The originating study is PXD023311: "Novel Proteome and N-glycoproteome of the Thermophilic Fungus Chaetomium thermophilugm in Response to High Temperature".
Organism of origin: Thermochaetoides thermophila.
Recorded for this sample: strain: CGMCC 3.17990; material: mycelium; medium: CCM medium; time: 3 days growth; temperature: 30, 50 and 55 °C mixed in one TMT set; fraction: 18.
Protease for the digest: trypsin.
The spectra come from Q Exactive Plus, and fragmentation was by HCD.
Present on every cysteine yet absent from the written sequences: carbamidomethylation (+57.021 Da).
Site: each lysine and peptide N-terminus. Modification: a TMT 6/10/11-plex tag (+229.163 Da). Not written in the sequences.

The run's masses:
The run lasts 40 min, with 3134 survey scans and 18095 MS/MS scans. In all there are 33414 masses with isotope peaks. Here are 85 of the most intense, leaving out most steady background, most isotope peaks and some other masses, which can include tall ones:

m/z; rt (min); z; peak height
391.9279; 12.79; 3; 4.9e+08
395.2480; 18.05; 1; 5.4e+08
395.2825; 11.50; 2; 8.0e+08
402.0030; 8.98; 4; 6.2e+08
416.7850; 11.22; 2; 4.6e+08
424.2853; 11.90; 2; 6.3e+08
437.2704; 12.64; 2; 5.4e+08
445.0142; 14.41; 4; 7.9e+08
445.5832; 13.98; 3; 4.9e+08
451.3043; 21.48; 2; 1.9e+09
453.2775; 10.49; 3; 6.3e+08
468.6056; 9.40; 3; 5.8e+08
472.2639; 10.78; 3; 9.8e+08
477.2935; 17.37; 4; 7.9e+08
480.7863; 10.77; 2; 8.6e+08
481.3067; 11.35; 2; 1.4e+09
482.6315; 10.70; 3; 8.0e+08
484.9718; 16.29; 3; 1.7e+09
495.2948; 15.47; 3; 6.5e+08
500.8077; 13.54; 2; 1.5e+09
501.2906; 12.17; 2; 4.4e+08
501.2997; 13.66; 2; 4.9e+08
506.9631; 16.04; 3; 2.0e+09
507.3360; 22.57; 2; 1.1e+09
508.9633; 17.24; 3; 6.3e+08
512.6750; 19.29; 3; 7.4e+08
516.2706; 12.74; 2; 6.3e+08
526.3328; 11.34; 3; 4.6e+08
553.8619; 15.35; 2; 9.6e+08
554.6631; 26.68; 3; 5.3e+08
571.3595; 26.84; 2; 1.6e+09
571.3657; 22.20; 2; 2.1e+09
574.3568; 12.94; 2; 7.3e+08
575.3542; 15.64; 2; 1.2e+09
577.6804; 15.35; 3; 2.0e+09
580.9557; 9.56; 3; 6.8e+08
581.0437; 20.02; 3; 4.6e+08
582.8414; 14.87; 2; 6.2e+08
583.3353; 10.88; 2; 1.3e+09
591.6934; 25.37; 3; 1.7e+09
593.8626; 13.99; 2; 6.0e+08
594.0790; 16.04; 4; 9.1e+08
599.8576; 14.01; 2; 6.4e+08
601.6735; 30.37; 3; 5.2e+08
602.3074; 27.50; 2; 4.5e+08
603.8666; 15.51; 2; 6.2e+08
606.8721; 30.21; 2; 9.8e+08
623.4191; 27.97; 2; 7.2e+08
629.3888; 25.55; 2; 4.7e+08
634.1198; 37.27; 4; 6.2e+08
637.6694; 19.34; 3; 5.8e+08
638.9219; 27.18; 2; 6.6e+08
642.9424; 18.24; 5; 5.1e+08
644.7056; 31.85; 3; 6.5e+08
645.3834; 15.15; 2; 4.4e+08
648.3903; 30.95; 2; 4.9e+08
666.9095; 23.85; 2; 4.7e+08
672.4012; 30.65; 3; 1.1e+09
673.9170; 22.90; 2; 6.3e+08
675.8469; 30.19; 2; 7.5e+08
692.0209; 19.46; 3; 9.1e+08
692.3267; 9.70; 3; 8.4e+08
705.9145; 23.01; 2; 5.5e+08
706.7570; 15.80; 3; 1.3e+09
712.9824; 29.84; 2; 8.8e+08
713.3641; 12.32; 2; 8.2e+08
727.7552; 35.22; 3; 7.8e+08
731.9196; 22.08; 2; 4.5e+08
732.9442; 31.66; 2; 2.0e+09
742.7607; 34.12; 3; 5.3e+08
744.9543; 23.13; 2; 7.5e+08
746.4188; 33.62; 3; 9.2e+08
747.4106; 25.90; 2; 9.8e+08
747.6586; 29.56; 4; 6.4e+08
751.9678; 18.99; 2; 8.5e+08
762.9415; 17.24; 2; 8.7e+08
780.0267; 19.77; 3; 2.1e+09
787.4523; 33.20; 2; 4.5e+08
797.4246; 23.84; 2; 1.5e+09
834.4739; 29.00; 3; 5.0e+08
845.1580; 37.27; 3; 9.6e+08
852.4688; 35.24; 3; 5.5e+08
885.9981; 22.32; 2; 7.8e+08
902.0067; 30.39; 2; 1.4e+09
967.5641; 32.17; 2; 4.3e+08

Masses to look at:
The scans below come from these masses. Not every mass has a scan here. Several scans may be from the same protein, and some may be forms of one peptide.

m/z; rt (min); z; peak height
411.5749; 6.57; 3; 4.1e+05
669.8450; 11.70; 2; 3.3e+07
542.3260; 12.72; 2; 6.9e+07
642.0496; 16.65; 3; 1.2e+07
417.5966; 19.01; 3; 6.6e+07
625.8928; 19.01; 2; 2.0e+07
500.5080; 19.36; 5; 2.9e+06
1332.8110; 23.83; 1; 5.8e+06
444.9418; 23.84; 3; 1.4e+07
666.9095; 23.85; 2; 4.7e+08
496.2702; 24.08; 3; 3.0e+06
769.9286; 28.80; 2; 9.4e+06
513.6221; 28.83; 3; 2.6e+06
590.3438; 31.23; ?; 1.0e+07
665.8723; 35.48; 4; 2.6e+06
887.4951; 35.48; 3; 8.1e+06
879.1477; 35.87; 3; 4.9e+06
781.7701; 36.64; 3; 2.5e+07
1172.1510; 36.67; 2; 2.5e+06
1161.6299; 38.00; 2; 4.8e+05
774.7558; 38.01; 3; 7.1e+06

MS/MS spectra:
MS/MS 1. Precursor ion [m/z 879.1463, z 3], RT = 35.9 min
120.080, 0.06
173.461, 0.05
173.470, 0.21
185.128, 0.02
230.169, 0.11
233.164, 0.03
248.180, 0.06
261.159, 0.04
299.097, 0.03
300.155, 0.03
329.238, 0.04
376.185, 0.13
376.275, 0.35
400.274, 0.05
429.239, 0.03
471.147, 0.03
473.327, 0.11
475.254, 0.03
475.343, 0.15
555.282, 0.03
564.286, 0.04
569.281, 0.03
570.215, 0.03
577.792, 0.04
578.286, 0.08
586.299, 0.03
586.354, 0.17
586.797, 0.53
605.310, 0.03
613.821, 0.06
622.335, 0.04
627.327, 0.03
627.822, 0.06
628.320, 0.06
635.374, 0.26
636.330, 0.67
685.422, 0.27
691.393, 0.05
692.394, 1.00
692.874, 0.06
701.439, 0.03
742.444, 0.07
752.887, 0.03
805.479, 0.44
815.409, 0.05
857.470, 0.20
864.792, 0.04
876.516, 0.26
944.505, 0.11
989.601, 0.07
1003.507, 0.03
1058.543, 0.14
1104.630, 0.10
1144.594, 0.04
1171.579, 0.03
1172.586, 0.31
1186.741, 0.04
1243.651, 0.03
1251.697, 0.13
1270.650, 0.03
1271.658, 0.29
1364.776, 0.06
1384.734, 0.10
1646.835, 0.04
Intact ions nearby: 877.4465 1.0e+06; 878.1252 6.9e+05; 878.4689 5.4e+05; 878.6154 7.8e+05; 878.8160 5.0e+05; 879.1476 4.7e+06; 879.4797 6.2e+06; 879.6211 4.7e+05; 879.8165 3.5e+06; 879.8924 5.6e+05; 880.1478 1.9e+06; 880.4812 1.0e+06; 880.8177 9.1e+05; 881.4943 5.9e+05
Peptide: VAWVGDSNNVLFDLAIGCVK (almost certain, 99%)
Annotated peaks:
immonium F	120.080
internal-LA	185.128
whole tag	230.169
internal-LF-CO	233.164
internal-LF	261.159
internal-DLA	300.155
b1	329.238
internal-LFD	376.185
y1	376.275
b2	400.274
internal-VLFD	475.254
y2	475.343
b3	586.354
y3	635.374
b4	685.422
y4	692.394
b5	742.444
y5	805.479
b6	857.470
y6	876.516
b7	944.505
y7	989.601
b8	1058.543
y8	1104.630
a9	1144.594
b9	1172.586
y9	1251.697
b10	1271.658
y10	1364.776
b11	1384.734
b13	1646.835

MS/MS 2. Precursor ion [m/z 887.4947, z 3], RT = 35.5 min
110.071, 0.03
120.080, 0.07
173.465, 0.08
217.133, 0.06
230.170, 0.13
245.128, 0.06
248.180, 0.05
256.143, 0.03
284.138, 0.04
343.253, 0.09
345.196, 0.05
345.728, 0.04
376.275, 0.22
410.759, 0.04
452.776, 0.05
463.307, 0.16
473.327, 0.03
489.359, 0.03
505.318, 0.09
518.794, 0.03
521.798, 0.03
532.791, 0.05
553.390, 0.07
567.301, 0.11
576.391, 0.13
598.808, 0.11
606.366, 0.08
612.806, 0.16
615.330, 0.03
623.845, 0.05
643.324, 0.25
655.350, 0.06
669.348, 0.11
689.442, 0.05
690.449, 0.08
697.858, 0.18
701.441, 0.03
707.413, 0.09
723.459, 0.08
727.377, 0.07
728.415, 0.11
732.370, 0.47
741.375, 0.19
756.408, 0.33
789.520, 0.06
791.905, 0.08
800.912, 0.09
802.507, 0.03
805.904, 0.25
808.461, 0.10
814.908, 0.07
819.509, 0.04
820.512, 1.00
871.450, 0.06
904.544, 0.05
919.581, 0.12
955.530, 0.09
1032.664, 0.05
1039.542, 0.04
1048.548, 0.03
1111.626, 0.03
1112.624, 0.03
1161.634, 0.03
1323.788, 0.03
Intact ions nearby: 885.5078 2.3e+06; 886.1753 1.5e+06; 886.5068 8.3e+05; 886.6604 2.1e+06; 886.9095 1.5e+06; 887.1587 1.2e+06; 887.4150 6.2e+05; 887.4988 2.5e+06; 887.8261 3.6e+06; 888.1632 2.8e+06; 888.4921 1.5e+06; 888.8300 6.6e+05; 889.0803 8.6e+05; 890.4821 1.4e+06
Peptide: IPLHVDCCLGSFLVPFLSK (almost certain, 99%)
Annotated peaks:
immonium H	110.071
immonium F	120.080
internal-PF-CO	217.133
whole tag	230.170
internal-PF	245.128
b1	343.253
b4++	345.728
y1	376.275
y5++	410.759
b6++	452.776
y2	463.307
b7++	532.791
b3	553.390
y3	576.391
b8++	612.806
b9++	669.348
b4	690.449
b10++	697.858
y4	723.459
b11-H2O++	732.370
b11++	741.375
b5	789.520
y5-H2O	802.507
b12-H2O++	805.904
b12++	814.908
y5	820.512
b13++	871.450
b6	904.544
y6	919.581
y7	1032.664
y10	1323.788

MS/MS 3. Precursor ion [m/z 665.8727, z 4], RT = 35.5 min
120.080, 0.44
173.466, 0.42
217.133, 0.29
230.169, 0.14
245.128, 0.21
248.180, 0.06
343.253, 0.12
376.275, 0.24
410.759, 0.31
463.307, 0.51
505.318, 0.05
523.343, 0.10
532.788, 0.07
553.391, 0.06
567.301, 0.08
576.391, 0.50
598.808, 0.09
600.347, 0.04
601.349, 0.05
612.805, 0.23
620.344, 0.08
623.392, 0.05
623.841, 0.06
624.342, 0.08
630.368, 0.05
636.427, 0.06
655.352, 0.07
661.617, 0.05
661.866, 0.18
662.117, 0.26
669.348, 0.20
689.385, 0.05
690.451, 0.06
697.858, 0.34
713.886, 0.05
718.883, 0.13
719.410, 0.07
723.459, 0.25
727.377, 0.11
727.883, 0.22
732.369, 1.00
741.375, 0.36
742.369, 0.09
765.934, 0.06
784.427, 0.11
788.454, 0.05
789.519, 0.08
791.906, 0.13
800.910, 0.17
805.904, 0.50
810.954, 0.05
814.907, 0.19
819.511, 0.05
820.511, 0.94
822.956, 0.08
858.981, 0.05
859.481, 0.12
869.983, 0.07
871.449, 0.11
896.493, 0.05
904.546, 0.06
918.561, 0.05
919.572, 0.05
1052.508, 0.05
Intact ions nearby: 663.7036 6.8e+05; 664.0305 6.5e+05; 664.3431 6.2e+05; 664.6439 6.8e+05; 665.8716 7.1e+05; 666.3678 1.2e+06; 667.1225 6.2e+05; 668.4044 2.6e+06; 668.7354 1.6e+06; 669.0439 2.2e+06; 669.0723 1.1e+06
Same neutral mass as scan 2, in a different charge state and at about the same time. Shared peaks include that scan's b13++, y1, y2, y3, y4, y5, y5++ and y6.
Peptide: IPLHVDCCLGSFLVPFLSK (almost certain, 99%)
Annotated peaks:
immonium F	120.080
internal-PF-CO	217.133
whole tag	230.169
internal-PF	245.128
b1	343.253
y1	376.275
y5++	410.759
y2	463.307
b7++	532.788
b3	553.391
y3	576.391
b8++	612.805
prec-NH3++++	661.617
b9++	669.348
b4	690.451
b10++	697.858
y4	723.459
b11-H2O++	732.369
b11++	741.375
b5	789.519
b12-H2O++	805.904
b12++	814.907
y5	820.511
b13++	871.449
b6	904.546
y6	919.572

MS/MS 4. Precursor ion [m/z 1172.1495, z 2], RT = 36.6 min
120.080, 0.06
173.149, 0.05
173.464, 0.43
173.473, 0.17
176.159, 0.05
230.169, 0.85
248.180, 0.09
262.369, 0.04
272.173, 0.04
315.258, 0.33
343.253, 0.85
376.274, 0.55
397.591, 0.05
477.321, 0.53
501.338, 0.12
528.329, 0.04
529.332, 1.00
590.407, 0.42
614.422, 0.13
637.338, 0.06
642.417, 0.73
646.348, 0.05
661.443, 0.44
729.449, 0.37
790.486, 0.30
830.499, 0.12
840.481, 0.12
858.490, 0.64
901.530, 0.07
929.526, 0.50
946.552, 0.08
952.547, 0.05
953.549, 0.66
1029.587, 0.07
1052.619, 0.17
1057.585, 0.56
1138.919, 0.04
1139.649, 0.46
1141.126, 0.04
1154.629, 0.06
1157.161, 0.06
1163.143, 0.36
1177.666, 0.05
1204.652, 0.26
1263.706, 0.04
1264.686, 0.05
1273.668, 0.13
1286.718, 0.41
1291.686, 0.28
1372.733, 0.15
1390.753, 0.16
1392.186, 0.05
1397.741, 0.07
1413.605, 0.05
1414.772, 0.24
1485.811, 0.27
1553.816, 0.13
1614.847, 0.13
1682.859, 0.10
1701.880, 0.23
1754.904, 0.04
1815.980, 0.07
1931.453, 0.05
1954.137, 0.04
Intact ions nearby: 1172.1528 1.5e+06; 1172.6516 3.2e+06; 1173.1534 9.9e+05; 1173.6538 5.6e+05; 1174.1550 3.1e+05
Peptide: LWLSEAQFSVYEALTK (almost certain, 99%)
Annotated peaks:
immonium F	120.080
whole tag	230.169
a1	315.258
b1	343.253
y1	376.274
y2	477.321
a2	501.338
b2	529.332
y3	590.407
a3	614.422
b3	642.417
y4	661.443
b4	729.449
y5	790.486
a5	830.499
b5-H2O	840.481
b5	858.490
a6	901.530
b6	929.526
y6	953.549
a7	1029.587
y7	1052.619
b7	1057.585
y8	1139.649
prec-H2O++	1163.143
b8	1204.652
b9-H2O	1273.668
y9	1286.718
b9	1291.686
b10-H2O	1372.733
b10	1390.753
y10-NH3	1397.741
y10	1414.772
y11	1485.811
b11	1553.816
y12	1614.847
b12	1682.859
y13	1701.880

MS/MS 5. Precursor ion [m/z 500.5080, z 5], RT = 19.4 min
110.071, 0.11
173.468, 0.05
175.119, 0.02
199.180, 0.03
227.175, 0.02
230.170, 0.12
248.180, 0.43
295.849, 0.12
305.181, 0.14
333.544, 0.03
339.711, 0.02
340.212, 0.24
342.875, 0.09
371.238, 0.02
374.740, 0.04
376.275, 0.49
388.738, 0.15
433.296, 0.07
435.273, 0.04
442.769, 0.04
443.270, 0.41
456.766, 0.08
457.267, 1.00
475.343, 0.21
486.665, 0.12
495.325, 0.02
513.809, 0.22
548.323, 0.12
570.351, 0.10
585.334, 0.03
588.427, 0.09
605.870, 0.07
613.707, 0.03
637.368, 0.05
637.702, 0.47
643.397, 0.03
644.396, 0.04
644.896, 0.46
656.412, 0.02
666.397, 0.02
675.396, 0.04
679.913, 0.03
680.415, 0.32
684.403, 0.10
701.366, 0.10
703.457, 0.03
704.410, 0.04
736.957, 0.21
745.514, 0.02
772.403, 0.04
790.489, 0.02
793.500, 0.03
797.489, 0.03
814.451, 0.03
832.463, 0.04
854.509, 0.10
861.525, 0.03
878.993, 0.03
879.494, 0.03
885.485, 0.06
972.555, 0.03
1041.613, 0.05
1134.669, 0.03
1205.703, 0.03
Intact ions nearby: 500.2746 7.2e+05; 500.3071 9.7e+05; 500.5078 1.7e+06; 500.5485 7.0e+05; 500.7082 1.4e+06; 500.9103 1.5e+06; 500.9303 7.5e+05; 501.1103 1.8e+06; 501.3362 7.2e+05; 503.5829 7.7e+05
Peptide: not identified

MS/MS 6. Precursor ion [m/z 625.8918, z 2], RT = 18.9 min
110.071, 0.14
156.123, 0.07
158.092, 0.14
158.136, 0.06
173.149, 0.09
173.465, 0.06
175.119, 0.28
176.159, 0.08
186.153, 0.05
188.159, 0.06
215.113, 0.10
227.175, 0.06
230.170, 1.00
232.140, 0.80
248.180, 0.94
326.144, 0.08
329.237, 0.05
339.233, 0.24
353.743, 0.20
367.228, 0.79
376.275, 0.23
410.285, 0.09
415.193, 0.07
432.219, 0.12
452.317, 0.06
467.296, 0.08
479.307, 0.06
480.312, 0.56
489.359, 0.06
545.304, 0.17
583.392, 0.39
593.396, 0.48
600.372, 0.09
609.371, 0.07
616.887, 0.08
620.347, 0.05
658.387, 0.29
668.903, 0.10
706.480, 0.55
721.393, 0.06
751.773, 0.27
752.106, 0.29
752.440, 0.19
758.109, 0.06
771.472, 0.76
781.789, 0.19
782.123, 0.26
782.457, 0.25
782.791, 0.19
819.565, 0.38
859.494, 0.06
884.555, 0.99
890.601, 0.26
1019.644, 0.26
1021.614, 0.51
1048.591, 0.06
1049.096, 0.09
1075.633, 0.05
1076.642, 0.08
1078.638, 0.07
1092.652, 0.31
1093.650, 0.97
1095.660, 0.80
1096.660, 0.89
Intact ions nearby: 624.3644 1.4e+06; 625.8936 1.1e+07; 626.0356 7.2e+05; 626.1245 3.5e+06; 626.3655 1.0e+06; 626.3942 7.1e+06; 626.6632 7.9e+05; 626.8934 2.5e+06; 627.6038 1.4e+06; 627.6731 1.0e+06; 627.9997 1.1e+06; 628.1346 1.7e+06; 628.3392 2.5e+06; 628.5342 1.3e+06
Peptide: HIILLAEGR (almost certain, 99%)
Annotated peaks:
immonium H	110.071
y1-NH3	158.092
y1	175.119
y2-NH3	215.113
internal-II	227.175
whole tag	230.170
y2	232.140
a1	339.233
b4++	353.743
b1	367.228
b5++	410.285
y4-NH3	415.193
y4	432.219
a2	452.317
b2	480.312
y5	545.304
b3	593.396
prec-H2O++	616.887
y6	658.387
b4	706.480
y7	771.472
b5	819.565
y8	884.555
b6	890.601
b7	1019.644

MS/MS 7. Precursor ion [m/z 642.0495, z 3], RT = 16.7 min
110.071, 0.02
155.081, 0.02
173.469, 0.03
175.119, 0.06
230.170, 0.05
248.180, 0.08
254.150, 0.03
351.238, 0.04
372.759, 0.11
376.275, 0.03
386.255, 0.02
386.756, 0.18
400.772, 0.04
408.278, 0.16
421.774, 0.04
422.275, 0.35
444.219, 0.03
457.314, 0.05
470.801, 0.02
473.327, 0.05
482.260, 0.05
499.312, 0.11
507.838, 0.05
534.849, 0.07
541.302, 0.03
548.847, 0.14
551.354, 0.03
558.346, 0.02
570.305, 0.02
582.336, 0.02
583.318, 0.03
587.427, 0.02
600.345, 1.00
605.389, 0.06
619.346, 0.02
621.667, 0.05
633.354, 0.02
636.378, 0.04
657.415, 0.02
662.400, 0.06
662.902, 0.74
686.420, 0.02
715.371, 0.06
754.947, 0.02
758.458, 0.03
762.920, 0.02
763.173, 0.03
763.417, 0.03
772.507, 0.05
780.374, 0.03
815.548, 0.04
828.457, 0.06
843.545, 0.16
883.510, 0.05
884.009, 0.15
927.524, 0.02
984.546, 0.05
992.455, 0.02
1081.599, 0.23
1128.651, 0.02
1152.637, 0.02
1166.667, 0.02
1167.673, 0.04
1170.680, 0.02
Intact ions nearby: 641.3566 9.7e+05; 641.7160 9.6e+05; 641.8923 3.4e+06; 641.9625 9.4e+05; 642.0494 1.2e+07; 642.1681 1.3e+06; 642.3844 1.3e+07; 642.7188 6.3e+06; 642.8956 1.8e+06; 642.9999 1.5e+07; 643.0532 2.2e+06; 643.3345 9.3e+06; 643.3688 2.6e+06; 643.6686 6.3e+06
Peptide: KNAAPGVIDPSQIR (almost certain, 99%)
Annotated peaks:
internal-PG	155.081
y1	175.119
whole tag	230.170
internal-PGV	254.150
b2++	351.238
b3++	386.756
b4++	422.275
b5++	470.801
internal-PGVID	482.260
b6++	499.312
y10++	541.302
b7++	548.847
y5-H2O	582.336
y5-NH3	583.318
b1	587.427
y5	600.345
b8++	605.389
prec-NH3+++	636.378
b9++	662.902
y6	715.371
b11++	754.947
b3	772.507
a4	815.548
y7	828.457
b4	843.545
y8	927.524
y9	984.546
y10	1081.599
y11	1152.637
Likely co-fragmented peptide: AGSIVTIEM[Oxidation]HAQPGDR (3+), giving y4 444.219, b4 558.346, b5 657.415, b6 758.458, y7 780.374

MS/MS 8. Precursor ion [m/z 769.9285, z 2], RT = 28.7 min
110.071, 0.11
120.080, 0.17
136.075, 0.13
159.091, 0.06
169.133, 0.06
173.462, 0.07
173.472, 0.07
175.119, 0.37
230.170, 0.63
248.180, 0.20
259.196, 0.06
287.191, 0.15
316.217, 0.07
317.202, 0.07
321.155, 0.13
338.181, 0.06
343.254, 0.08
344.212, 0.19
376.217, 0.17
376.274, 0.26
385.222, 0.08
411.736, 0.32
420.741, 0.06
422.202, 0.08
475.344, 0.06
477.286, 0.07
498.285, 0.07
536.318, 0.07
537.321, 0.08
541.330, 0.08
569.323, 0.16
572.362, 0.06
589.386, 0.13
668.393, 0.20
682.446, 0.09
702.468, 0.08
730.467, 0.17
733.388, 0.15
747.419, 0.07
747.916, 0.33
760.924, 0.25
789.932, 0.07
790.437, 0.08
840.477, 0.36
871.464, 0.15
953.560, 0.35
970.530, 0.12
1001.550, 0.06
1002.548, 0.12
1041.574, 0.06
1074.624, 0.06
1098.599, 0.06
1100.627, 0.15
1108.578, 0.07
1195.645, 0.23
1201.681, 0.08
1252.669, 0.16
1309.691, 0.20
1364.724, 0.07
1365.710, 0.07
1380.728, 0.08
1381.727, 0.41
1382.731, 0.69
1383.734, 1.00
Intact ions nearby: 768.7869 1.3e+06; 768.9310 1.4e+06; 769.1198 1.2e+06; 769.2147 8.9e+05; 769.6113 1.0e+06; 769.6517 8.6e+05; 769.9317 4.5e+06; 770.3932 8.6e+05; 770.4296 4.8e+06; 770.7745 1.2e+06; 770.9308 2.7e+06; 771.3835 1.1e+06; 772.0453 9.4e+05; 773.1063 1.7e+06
Peptide: GGPGAVTALFTYR (almost certain, 99%)
Annotated peaks:
immonium F	120.080
immonium Y	136.075
y1	175.119
whole tag	230.170
a1	259.196
b1	287.191
a2	316.217
y2-NH3	321.155
y2	338.181
b2	344.212
y3-NH3	422.202
b4	498.285
a5	541.330
b5	569.323
b6	668.393
prec-H2O++	760.924
b8	840.477
y7	871.464
b9	953.560
y8	970.530
y9	1041.574
y10	1098.599
b10	1100.627
y11	1195.645
b11	1201.681
y12	1252.669
b12	1364.724

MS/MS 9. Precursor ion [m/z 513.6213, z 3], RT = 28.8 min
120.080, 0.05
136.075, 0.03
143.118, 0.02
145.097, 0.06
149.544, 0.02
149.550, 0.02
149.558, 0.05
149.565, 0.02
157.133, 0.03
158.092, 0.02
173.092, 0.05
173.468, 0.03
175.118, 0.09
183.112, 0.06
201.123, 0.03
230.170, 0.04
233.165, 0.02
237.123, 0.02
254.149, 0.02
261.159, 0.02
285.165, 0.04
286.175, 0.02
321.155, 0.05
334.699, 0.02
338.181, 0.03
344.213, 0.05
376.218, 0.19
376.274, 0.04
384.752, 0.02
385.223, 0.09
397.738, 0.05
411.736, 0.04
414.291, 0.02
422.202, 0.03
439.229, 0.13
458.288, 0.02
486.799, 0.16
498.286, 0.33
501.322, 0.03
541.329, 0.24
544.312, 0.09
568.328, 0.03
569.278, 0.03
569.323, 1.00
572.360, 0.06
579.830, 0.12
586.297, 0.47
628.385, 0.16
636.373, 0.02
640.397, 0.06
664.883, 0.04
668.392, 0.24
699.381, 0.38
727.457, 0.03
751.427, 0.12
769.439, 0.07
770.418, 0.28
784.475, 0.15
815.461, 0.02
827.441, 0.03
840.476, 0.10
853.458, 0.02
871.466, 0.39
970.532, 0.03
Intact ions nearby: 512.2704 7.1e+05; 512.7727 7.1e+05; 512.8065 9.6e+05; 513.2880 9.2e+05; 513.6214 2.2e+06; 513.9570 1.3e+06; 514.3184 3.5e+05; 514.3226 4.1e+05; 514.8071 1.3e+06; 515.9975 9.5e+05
The same neutral mass as scan 8, at another charge and at about the same time. The peaks in common include scan 8's b4, b5, b6, b8, y1, y2, y7 and y8.
Peptide: GGPGAVTALFTYR (almost certain, 99%)
Annotated peaks:
immonium F	120.080
immonium Y	136.075
internal-TA-CO	145.097
y1-NH3	158.092
internal-TA	173.092
y1	175.118
internal-VT-H2O	183.112
internal-VT	201.123
whole tag	230.170
internal-LF-CO	233.165
internal-LF	261.159
internal-TAL	286.175
y2-NH3	321.155
y2	338.181
b2	344.213
y3-NH3	422.202
y3	439.229
b4	498.286
a5	541.329
b5	569.323
y4	586.297
a6	640.397
b6	668.392
y5	699.381
b7-H2O	751.427
b7	769.439
y6	770.418
b8	840.476
y7-H2O	853.458
y7	871.466
y8	970.532

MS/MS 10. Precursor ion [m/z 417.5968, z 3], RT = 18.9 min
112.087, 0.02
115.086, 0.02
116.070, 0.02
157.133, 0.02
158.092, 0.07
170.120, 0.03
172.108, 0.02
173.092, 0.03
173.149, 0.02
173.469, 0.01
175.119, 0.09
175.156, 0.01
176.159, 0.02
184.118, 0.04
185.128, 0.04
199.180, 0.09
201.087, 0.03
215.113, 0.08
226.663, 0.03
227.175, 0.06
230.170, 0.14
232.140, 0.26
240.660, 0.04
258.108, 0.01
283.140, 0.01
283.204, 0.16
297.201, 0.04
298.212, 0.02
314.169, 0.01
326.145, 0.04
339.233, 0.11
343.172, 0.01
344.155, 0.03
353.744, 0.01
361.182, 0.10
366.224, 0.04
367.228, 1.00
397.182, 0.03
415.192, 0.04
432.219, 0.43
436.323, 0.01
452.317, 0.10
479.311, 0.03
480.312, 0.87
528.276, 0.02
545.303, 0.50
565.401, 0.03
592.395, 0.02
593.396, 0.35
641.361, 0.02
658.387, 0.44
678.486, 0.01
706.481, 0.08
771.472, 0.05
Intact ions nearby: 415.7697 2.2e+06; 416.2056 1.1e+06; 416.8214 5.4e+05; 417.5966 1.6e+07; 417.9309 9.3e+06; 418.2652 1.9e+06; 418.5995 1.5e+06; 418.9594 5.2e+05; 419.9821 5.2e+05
The same neutral mass as scan 6, at another charge and at about the same time. Shared peaks include scan 6's b4, b4++, y1, y2, y4, y5, y6 and y7.
Peptide: HIILLAEGR (almost certain, 99%)
Annotated peaks:
immonium R-NH3	112.087
internal-LA-CO	157.133
y1-NH3	158.092
internal-AE-CO	173.092
y1	175.119
b1++	184.118
internal-LA	185.128
internal-II-CO	199.180
internal-AE	201.087
y2-NH3	215.113
internal-II	227.175
whole tag	230.170
y2	232.140
b2++	240.660
internal-AEG	258.108
b3++	297.201
internal-LLA	298.212
internal-LAE	314.169
a1	339.233
y3-H2O	343.172
y3-NH3	344.155
b4++	353.744
y3	361.182
b1	367.228
y4-NH3	415.192
y4	432.219
a2	452.317
b2	480.312
y5-NH3	528.276
y5	545.303
a3	565.401
b3	593.396
y6-NH3	641.361
y6	658.387
a4	678.486
b4	706.481
y7	771.472

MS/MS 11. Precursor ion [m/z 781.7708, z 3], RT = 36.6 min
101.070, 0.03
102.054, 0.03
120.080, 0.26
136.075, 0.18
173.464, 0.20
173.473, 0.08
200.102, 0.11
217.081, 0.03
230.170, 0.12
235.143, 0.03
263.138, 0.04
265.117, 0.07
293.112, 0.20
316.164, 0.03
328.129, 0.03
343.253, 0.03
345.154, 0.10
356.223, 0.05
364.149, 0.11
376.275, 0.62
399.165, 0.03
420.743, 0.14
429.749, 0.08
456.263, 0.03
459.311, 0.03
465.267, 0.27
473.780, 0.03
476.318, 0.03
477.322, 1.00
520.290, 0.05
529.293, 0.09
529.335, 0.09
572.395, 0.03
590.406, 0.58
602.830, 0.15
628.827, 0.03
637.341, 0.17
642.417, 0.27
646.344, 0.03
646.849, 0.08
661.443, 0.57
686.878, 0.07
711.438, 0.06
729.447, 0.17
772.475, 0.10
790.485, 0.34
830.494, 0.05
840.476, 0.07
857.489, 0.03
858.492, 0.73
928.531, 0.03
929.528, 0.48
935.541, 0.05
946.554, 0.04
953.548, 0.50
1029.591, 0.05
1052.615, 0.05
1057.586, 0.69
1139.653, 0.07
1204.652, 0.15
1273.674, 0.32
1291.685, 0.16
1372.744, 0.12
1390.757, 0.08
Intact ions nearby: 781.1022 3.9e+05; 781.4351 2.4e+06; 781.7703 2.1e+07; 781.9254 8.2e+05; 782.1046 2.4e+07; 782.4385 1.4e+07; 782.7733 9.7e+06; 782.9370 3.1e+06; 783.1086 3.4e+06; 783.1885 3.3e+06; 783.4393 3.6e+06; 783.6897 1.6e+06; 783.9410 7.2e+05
Same neutral mass as scan 4, at another charge and at about the same time. Recurring here: that scan's y1, y2, y3, y4, y5, y6, y7 and y8.
Peptide: LWLSEAQFSVYEALTK (almost certain, 99%)
Annotated peaks:
immonium Q	101.070
immonium E	102.054
immonium F	120.080
immonium Y	136.075
internal-AQ	200.102
internal-SE	217.081
whole tag	230.170
internal-VY-CO	235.143
internal-VY	263.138
internal-YE-CO	265.117
internal-YE	293.112
b1	343.253
internal-YEA	364.149
y1	376.275
y2-H2O	459.311
y2	477.322
b2	529.335
y3-H2O	572.395
y3	590.406
b3	642.417
y4	661.443
b4-H2O	711.438
b4	729.447
y5-H2O	772.475
y5	790.485
a5	830.494
b5-H2O	840.476
b5	858.492
b6	929.528
y6-H2O	935.541
y6	953.548
a7	1029.591
y7	1052.615
b7	1057.586
y8	1139.653
b8	1204.652
b9-H2O	1273.674
b9	1291.685
b10-H2O	1372.744
b10	1390.757

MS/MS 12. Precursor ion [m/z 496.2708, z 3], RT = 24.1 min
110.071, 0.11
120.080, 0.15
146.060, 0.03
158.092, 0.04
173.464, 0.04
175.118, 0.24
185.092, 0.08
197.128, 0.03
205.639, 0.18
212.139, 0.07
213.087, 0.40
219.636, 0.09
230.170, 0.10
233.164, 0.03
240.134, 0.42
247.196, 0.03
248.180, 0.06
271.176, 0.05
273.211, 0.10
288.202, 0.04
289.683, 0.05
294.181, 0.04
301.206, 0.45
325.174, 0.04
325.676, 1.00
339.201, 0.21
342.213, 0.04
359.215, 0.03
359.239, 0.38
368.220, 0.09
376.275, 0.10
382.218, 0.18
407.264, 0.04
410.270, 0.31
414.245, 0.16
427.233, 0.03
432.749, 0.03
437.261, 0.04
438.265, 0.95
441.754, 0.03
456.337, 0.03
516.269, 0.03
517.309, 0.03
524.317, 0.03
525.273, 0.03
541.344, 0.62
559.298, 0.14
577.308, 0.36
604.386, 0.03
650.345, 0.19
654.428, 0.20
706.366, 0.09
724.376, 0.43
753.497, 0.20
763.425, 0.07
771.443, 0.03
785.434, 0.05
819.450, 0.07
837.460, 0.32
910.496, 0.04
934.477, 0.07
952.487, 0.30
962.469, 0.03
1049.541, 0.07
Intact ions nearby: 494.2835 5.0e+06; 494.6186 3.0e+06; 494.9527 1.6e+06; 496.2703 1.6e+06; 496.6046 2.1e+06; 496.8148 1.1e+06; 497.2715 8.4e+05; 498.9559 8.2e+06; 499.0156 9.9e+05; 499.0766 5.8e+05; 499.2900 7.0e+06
Peptide: AHPDLFW[Dioxidation]ALR (highly likely, 90%)
Annotated peaks:
immonium H	110.071
immonium F	120.080
y1-NH3	158.092
y1	175.118
internal-PD-CO	185.092
internal-PD	213.087
b2++	219.636
whole tag	230.170
y2-NH3	271.176
a1	273.211
y2	288.202
b1	301.206
b4++	325.676
y3-NH3	342.213
y3	359.239
b5++	382.218
a2	410.270
b2	438.265
y8-H2O++	516.269
b3-H2O	517.309
y8++	525.273
y4-H2O	559.298
y4	577.308
b4	650.345
y5	724.376
b5	763.425
y6	837.460
b6	910.496
y7-H2O	934.477
y7	952.487
y8	1049.541

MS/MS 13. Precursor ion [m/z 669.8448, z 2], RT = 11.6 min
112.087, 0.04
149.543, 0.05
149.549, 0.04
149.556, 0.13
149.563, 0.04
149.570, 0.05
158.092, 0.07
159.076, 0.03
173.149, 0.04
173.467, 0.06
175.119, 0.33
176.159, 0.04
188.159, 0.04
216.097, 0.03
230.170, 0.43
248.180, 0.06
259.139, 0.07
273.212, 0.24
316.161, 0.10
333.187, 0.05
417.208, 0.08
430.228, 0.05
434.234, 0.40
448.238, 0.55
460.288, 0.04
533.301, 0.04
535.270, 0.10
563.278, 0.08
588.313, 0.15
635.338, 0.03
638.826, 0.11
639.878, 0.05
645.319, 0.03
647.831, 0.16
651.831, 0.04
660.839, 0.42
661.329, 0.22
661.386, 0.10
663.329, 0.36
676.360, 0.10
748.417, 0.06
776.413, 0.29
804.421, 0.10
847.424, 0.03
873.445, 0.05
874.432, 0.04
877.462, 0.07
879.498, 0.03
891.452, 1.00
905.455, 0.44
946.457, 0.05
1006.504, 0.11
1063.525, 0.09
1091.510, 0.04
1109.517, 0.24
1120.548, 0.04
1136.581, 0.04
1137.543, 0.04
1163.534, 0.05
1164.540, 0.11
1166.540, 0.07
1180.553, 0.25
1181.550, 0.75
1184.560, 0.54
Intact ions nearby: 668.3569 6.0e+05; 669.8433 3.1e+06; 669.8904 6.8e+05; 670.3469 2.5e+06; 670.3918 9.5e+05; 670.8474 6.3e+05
Peptide: W[Dioxidation]SQIETGTR (highly likely, 90%)
Annotated peaks:
immonium R-NH3	112.087
y1-NH3	158.092
internal-TG	159.076
y1	175.119
internal-SQ	216.097
whole tag	230.170
y2-NH3	259.139
y3-NH3	316.161
y3	333.187
y4-NH3	417.208
y4	434.234
b1	448.238
b2	535.270
y5	563.278
a3	635.338
b3-H2O	645.319
prec-H2O++	660.839
prec-NH3++	661.329
b3	663.329
y6	676.360
a4	748.417
b4	776.413
y7	804.421
y8-H2O	873.445
y8-NH3	874.432
a5	877.462
y8	891.452
b5	905.455
b6	1006.504
b7	1063.525

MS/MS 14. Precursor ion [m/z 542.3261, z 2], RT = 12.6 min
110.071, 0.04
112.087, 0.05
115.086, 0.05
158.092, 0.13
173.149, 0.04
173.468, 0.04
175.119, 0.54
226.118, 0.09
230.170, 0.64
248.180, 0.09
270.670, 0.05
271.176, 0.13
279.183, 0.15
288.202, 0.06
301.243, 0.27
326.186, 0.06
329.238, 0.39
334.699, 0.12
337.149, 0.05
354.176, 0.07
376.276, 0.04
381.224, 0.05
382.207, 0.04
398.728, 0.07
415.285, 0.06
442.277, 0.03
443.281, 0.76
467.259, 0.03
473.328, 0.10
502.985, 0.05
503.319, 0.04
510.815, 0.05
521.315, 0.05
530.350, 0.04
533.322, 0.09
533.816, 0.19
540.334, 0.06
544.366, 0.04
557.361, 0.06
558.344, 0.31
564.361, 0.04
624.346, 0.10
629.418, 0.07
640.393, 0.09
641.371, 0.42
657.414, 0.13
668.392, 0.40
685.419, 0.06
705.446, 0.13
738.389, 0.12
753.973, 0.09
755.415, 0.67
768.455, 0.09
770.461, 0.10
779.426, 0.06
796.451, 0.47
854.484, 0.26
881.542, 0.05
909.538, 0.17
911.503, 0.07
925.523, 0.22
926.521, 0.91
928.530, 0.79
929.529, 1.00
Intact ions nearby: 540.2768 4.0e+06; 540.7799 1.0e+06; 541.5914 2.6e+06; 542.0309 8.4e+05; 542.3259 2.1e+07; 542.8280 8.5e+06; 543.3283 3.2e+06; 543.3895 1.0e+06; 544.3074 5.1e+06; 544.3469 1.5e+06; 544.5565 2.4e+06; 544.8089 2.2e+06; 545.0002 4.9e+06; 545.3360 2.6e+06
Peptide: VNPQQLR (almost certain, 99%)
Annotated peaks:
immonium R-NH3	112.087
y1-NH3	158.092
y1	175.119
internal-PQ	226.118
whole tag	230.170
y2-NH3	271.176
y2	288.202
a1	301.243
b1	329.238
internal-PQQ	354.176
a2	415.285
b2	443.281
internal-PQQL	467.259
prec-H2O++	533.322
prec-NH3++	533.816
b3	540.334
y5-NH3	624.346
a4	640.393
y5	641.371
b4	668.392
y6-NH3	738.389
y6	755.415
a5	768.455
b5-NH3	779.426
b5	796.451
a6	881.542
b6	909.538

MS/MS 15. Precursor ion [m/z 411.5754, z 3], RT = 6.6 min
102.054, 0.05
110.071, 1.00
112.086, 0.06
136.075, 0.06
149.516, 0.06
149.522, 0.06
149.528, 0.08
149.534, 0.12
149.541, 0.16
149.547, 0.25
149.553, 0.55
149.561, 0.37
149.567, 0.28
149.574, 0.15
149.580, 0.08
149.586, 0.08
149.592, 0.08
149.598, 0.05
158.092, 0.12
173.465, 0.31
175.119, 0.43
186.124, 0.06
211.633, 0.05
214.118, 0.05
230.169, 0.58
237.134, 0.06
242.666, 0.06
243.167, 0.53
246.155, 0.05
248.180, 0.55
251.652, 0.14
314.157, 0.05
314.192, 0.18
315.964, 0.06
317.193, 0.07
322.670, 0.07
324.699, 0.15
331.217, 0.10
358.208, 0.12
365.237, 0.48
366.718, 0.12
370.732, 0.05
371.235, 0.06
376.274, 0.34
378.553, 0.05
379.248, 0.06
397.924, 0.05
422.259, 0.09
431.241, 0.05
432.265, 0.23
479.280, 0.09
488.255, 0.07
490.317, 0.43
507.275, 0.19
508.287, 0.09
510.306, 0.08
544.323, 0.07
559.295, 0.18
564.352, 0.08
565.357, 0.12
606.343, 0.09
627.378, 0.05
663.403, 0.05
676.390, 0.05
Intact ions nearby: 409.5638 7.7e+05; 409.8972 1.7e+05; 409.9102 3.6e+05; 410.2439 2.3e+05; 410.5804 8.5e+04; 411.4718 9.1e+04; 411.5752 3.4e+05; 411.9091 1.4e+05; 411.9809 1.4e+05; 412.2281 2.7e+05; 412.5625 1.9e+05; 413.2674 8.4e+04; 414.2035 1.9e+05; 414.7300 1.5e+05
Peptide: no peptide assigned

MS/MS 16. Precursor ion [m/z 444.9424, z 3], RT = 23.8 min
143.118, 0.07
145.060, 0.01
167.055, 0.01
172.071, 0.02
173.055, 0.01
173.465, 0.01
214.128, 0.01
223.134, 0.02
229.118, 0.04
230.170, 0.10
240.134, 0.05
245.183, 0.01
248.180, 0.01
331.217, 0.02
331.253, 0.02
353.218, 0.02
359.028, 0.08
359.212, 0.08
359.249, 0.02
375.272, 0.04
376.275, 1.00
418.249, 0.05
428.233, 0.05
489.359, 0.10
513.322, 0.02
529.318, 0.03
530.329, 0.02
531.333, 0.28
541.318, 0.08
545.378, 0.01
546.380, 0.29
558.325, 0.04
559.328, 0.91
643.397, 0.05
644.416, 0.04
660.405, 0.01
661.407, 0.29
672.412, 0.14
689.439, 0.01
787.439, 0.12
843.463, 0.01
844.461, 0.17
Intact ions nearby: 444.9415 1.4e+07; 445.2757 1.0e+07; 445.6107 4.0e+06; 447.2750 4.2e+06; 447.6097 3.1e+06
Peptide: ESLIDGIK (almost certain, 99%)
Annotated peaks:
internal-DG-CO	145.060
internal-DG	173.055
internal-ID	229.118
whole tag	230.170
y2++	245.183
a1	331.217
b1	359.212
y1-NH3	359.249
y1	376.275
a2	418.249
b2-H2O	428.233
y2	489.359
a3	531.333
b3-H2O	541.318
y3	546.380
b3	559.328
y4-H2O	643.397
a4	644.416
y4	661.407
b4	672.412
b5	787.439
b6	844.461

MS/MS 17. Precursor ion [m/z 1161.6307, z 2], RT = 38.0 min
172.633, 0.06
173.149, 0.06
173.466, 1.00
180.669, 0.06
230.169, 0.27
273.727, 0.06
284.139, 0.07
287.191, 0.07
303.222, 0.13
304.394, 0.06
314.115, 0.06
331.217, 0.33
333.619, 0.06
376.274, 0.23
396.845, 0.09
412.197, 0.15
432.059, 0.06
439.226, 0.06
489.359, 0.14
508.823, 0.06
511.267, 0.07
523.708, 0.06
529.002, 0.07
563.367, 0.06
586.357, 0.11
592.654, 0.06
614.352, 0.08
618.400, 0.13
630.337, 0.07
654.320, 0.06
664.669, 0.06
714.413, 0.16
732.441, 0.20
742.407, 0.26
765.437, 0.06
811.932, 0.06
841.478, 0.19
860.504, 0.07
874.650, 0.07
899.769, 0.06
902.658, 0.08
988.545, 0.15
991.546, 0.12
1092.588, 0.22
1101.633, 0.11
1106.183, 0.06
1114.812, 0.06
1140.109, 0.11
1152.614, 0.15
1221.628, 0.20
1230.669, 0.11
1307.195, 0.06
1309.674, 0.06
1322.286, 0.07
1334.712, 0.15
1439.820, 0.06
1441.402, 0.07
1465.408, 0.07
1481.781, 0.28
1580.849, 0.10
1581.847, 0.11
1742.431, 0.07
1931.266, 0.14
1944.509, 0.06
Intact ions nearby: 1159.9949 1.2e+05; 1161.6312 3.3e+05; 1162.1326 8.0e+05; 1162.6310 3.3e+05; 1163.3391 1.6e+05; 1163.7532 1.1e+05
Peptide: TPWQVFIETMQNELK (almost certain, 99%)
Annotated peaks:
whole tag	230.169
internal-PW	284.139
a1	303.222
b1	331.217
y1	376.274
internal-PWQ	412.197
y2	489.359
internal-PWQV	511.267
a3	586.357
b3	614.352
y3	618.400
a4	714.413
y4	732.441
b4	742.407
b5	841.478
y5	860.504
b6	988.545
y6	991.546
y7	1092.588
b7	1101.633
prec-H2O++	1152.614
y8	1221.628
b8	1230.669
y9	1334.712
y10	1481.781
y11	1580.849
y11 iso1	1581.847

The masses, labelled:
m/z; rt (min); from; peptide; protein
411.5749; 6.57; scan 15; not assigned; -
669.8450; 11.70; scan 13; W[Dioxidation]SQIETGTR; FAD-binding PCMH-type domain-containing protein (G0SH96)
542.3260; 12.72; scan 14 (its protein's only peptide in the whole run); VNPQQLR; ATP synthase-like protein (G0SCT4) (rests on one peptide)
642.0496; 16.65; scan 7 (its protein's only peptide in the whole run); KNAAPGVIDPSQIR; PAC1 (rests on one peptide)
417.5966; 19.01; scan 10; HIILLAEGR; Adenosylhomocysteinase (G0S4M7)
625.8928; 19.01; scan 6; HIILLAEGR; Adenosylhomocysteinase (G0S4M7)
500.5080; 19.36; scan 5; not assigned; -
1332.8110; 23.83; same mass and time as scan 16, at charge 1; ESLIDGIK; Adenosylhomocysteinase (G0S4M7)
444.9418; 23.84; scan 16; ESLIDGIK; Adenosylhomocysteinase (G0S4M7)
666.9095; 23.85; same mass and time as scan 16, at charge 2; ESLIDGIK; Adenosylhomocysteinase (G0S4M7)
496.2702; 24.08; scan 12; AHPDLFW[Dioxidation]ALR; FAD-binding PCMH-type domain-containing protein (G0SH96)
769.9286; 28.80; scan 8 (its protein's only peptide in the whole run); GGPGAVTALFTYR; Hydrolase-like protein (G0S5R2) (rests on one peptide)
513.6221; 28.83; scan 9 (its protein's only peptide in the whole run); GGPGAVTALFTYR; Hydrolase-like protein (G0S5R2) (rests on one peptide)
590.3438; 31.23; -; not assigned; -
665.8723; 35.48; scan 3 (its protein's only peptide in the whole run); IPLHVDCCLGSFLVPFLSK; sphinganine-1-phosphate aldolase (G0RZW7) (rests on one peptide)
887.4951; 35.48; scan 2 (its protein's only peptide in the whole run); IPLHVDCCLGSFLVPFLSK; sphinganine-1-phosphate aldolase (G0RZW7) (rests on one peptide)
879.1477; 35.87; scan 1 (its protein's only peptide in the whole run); VAWVGDSNNVLFDLAIGCVK; Ornithine carbamoyltransferase, mitochondrial (G0S045) (rests on one peptide)
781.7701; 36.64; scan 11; LWLSEAQFSVYEALTK; Mitochondrial import inner membrane translocase subunit TIM44 (G0SC98)
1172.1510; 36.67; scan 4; LWLSEAQFSVYEALTK; Mitochondrial import inner membrane translocase subunit TIM44 (G0SC98)
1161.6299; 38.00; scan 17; TPWQVFIETMQNELK; Mitochondrial import inner membrane translocase subunit TIM44 (G0SC98)
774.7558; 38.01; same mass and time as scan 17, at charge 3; TPWQVFIETMQNELK; Mitochondrial import inner membrane translocase subunit TIM44 (G0SC98)

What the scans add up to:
- Scans 4, 11 and 17: 2 peptides of Mitochondrial import inner membrane translocase subunit TIM44 (CTHT_0056450, G0SC98, Chaetomium thermophilum). These scans cover residues 140-154 and 407-422 of its 522 residues.
- Scans 6, 10 and 16: 2 peptides of Adenosylhomocysteinase (CTHT_0031560, G0S4M7, Chaetomium thermophilum). These scans cover residues 200-207 and 338-346 of its 449 residues.
- Scans 12 and 13: 2 peptides of FAD-binding PCMH-type domain-containing protein (CTHT_0069200, G0SH96, Chaetomium thermophilum). These scans cover residues 296-305 and 590-598 of its 603 residues.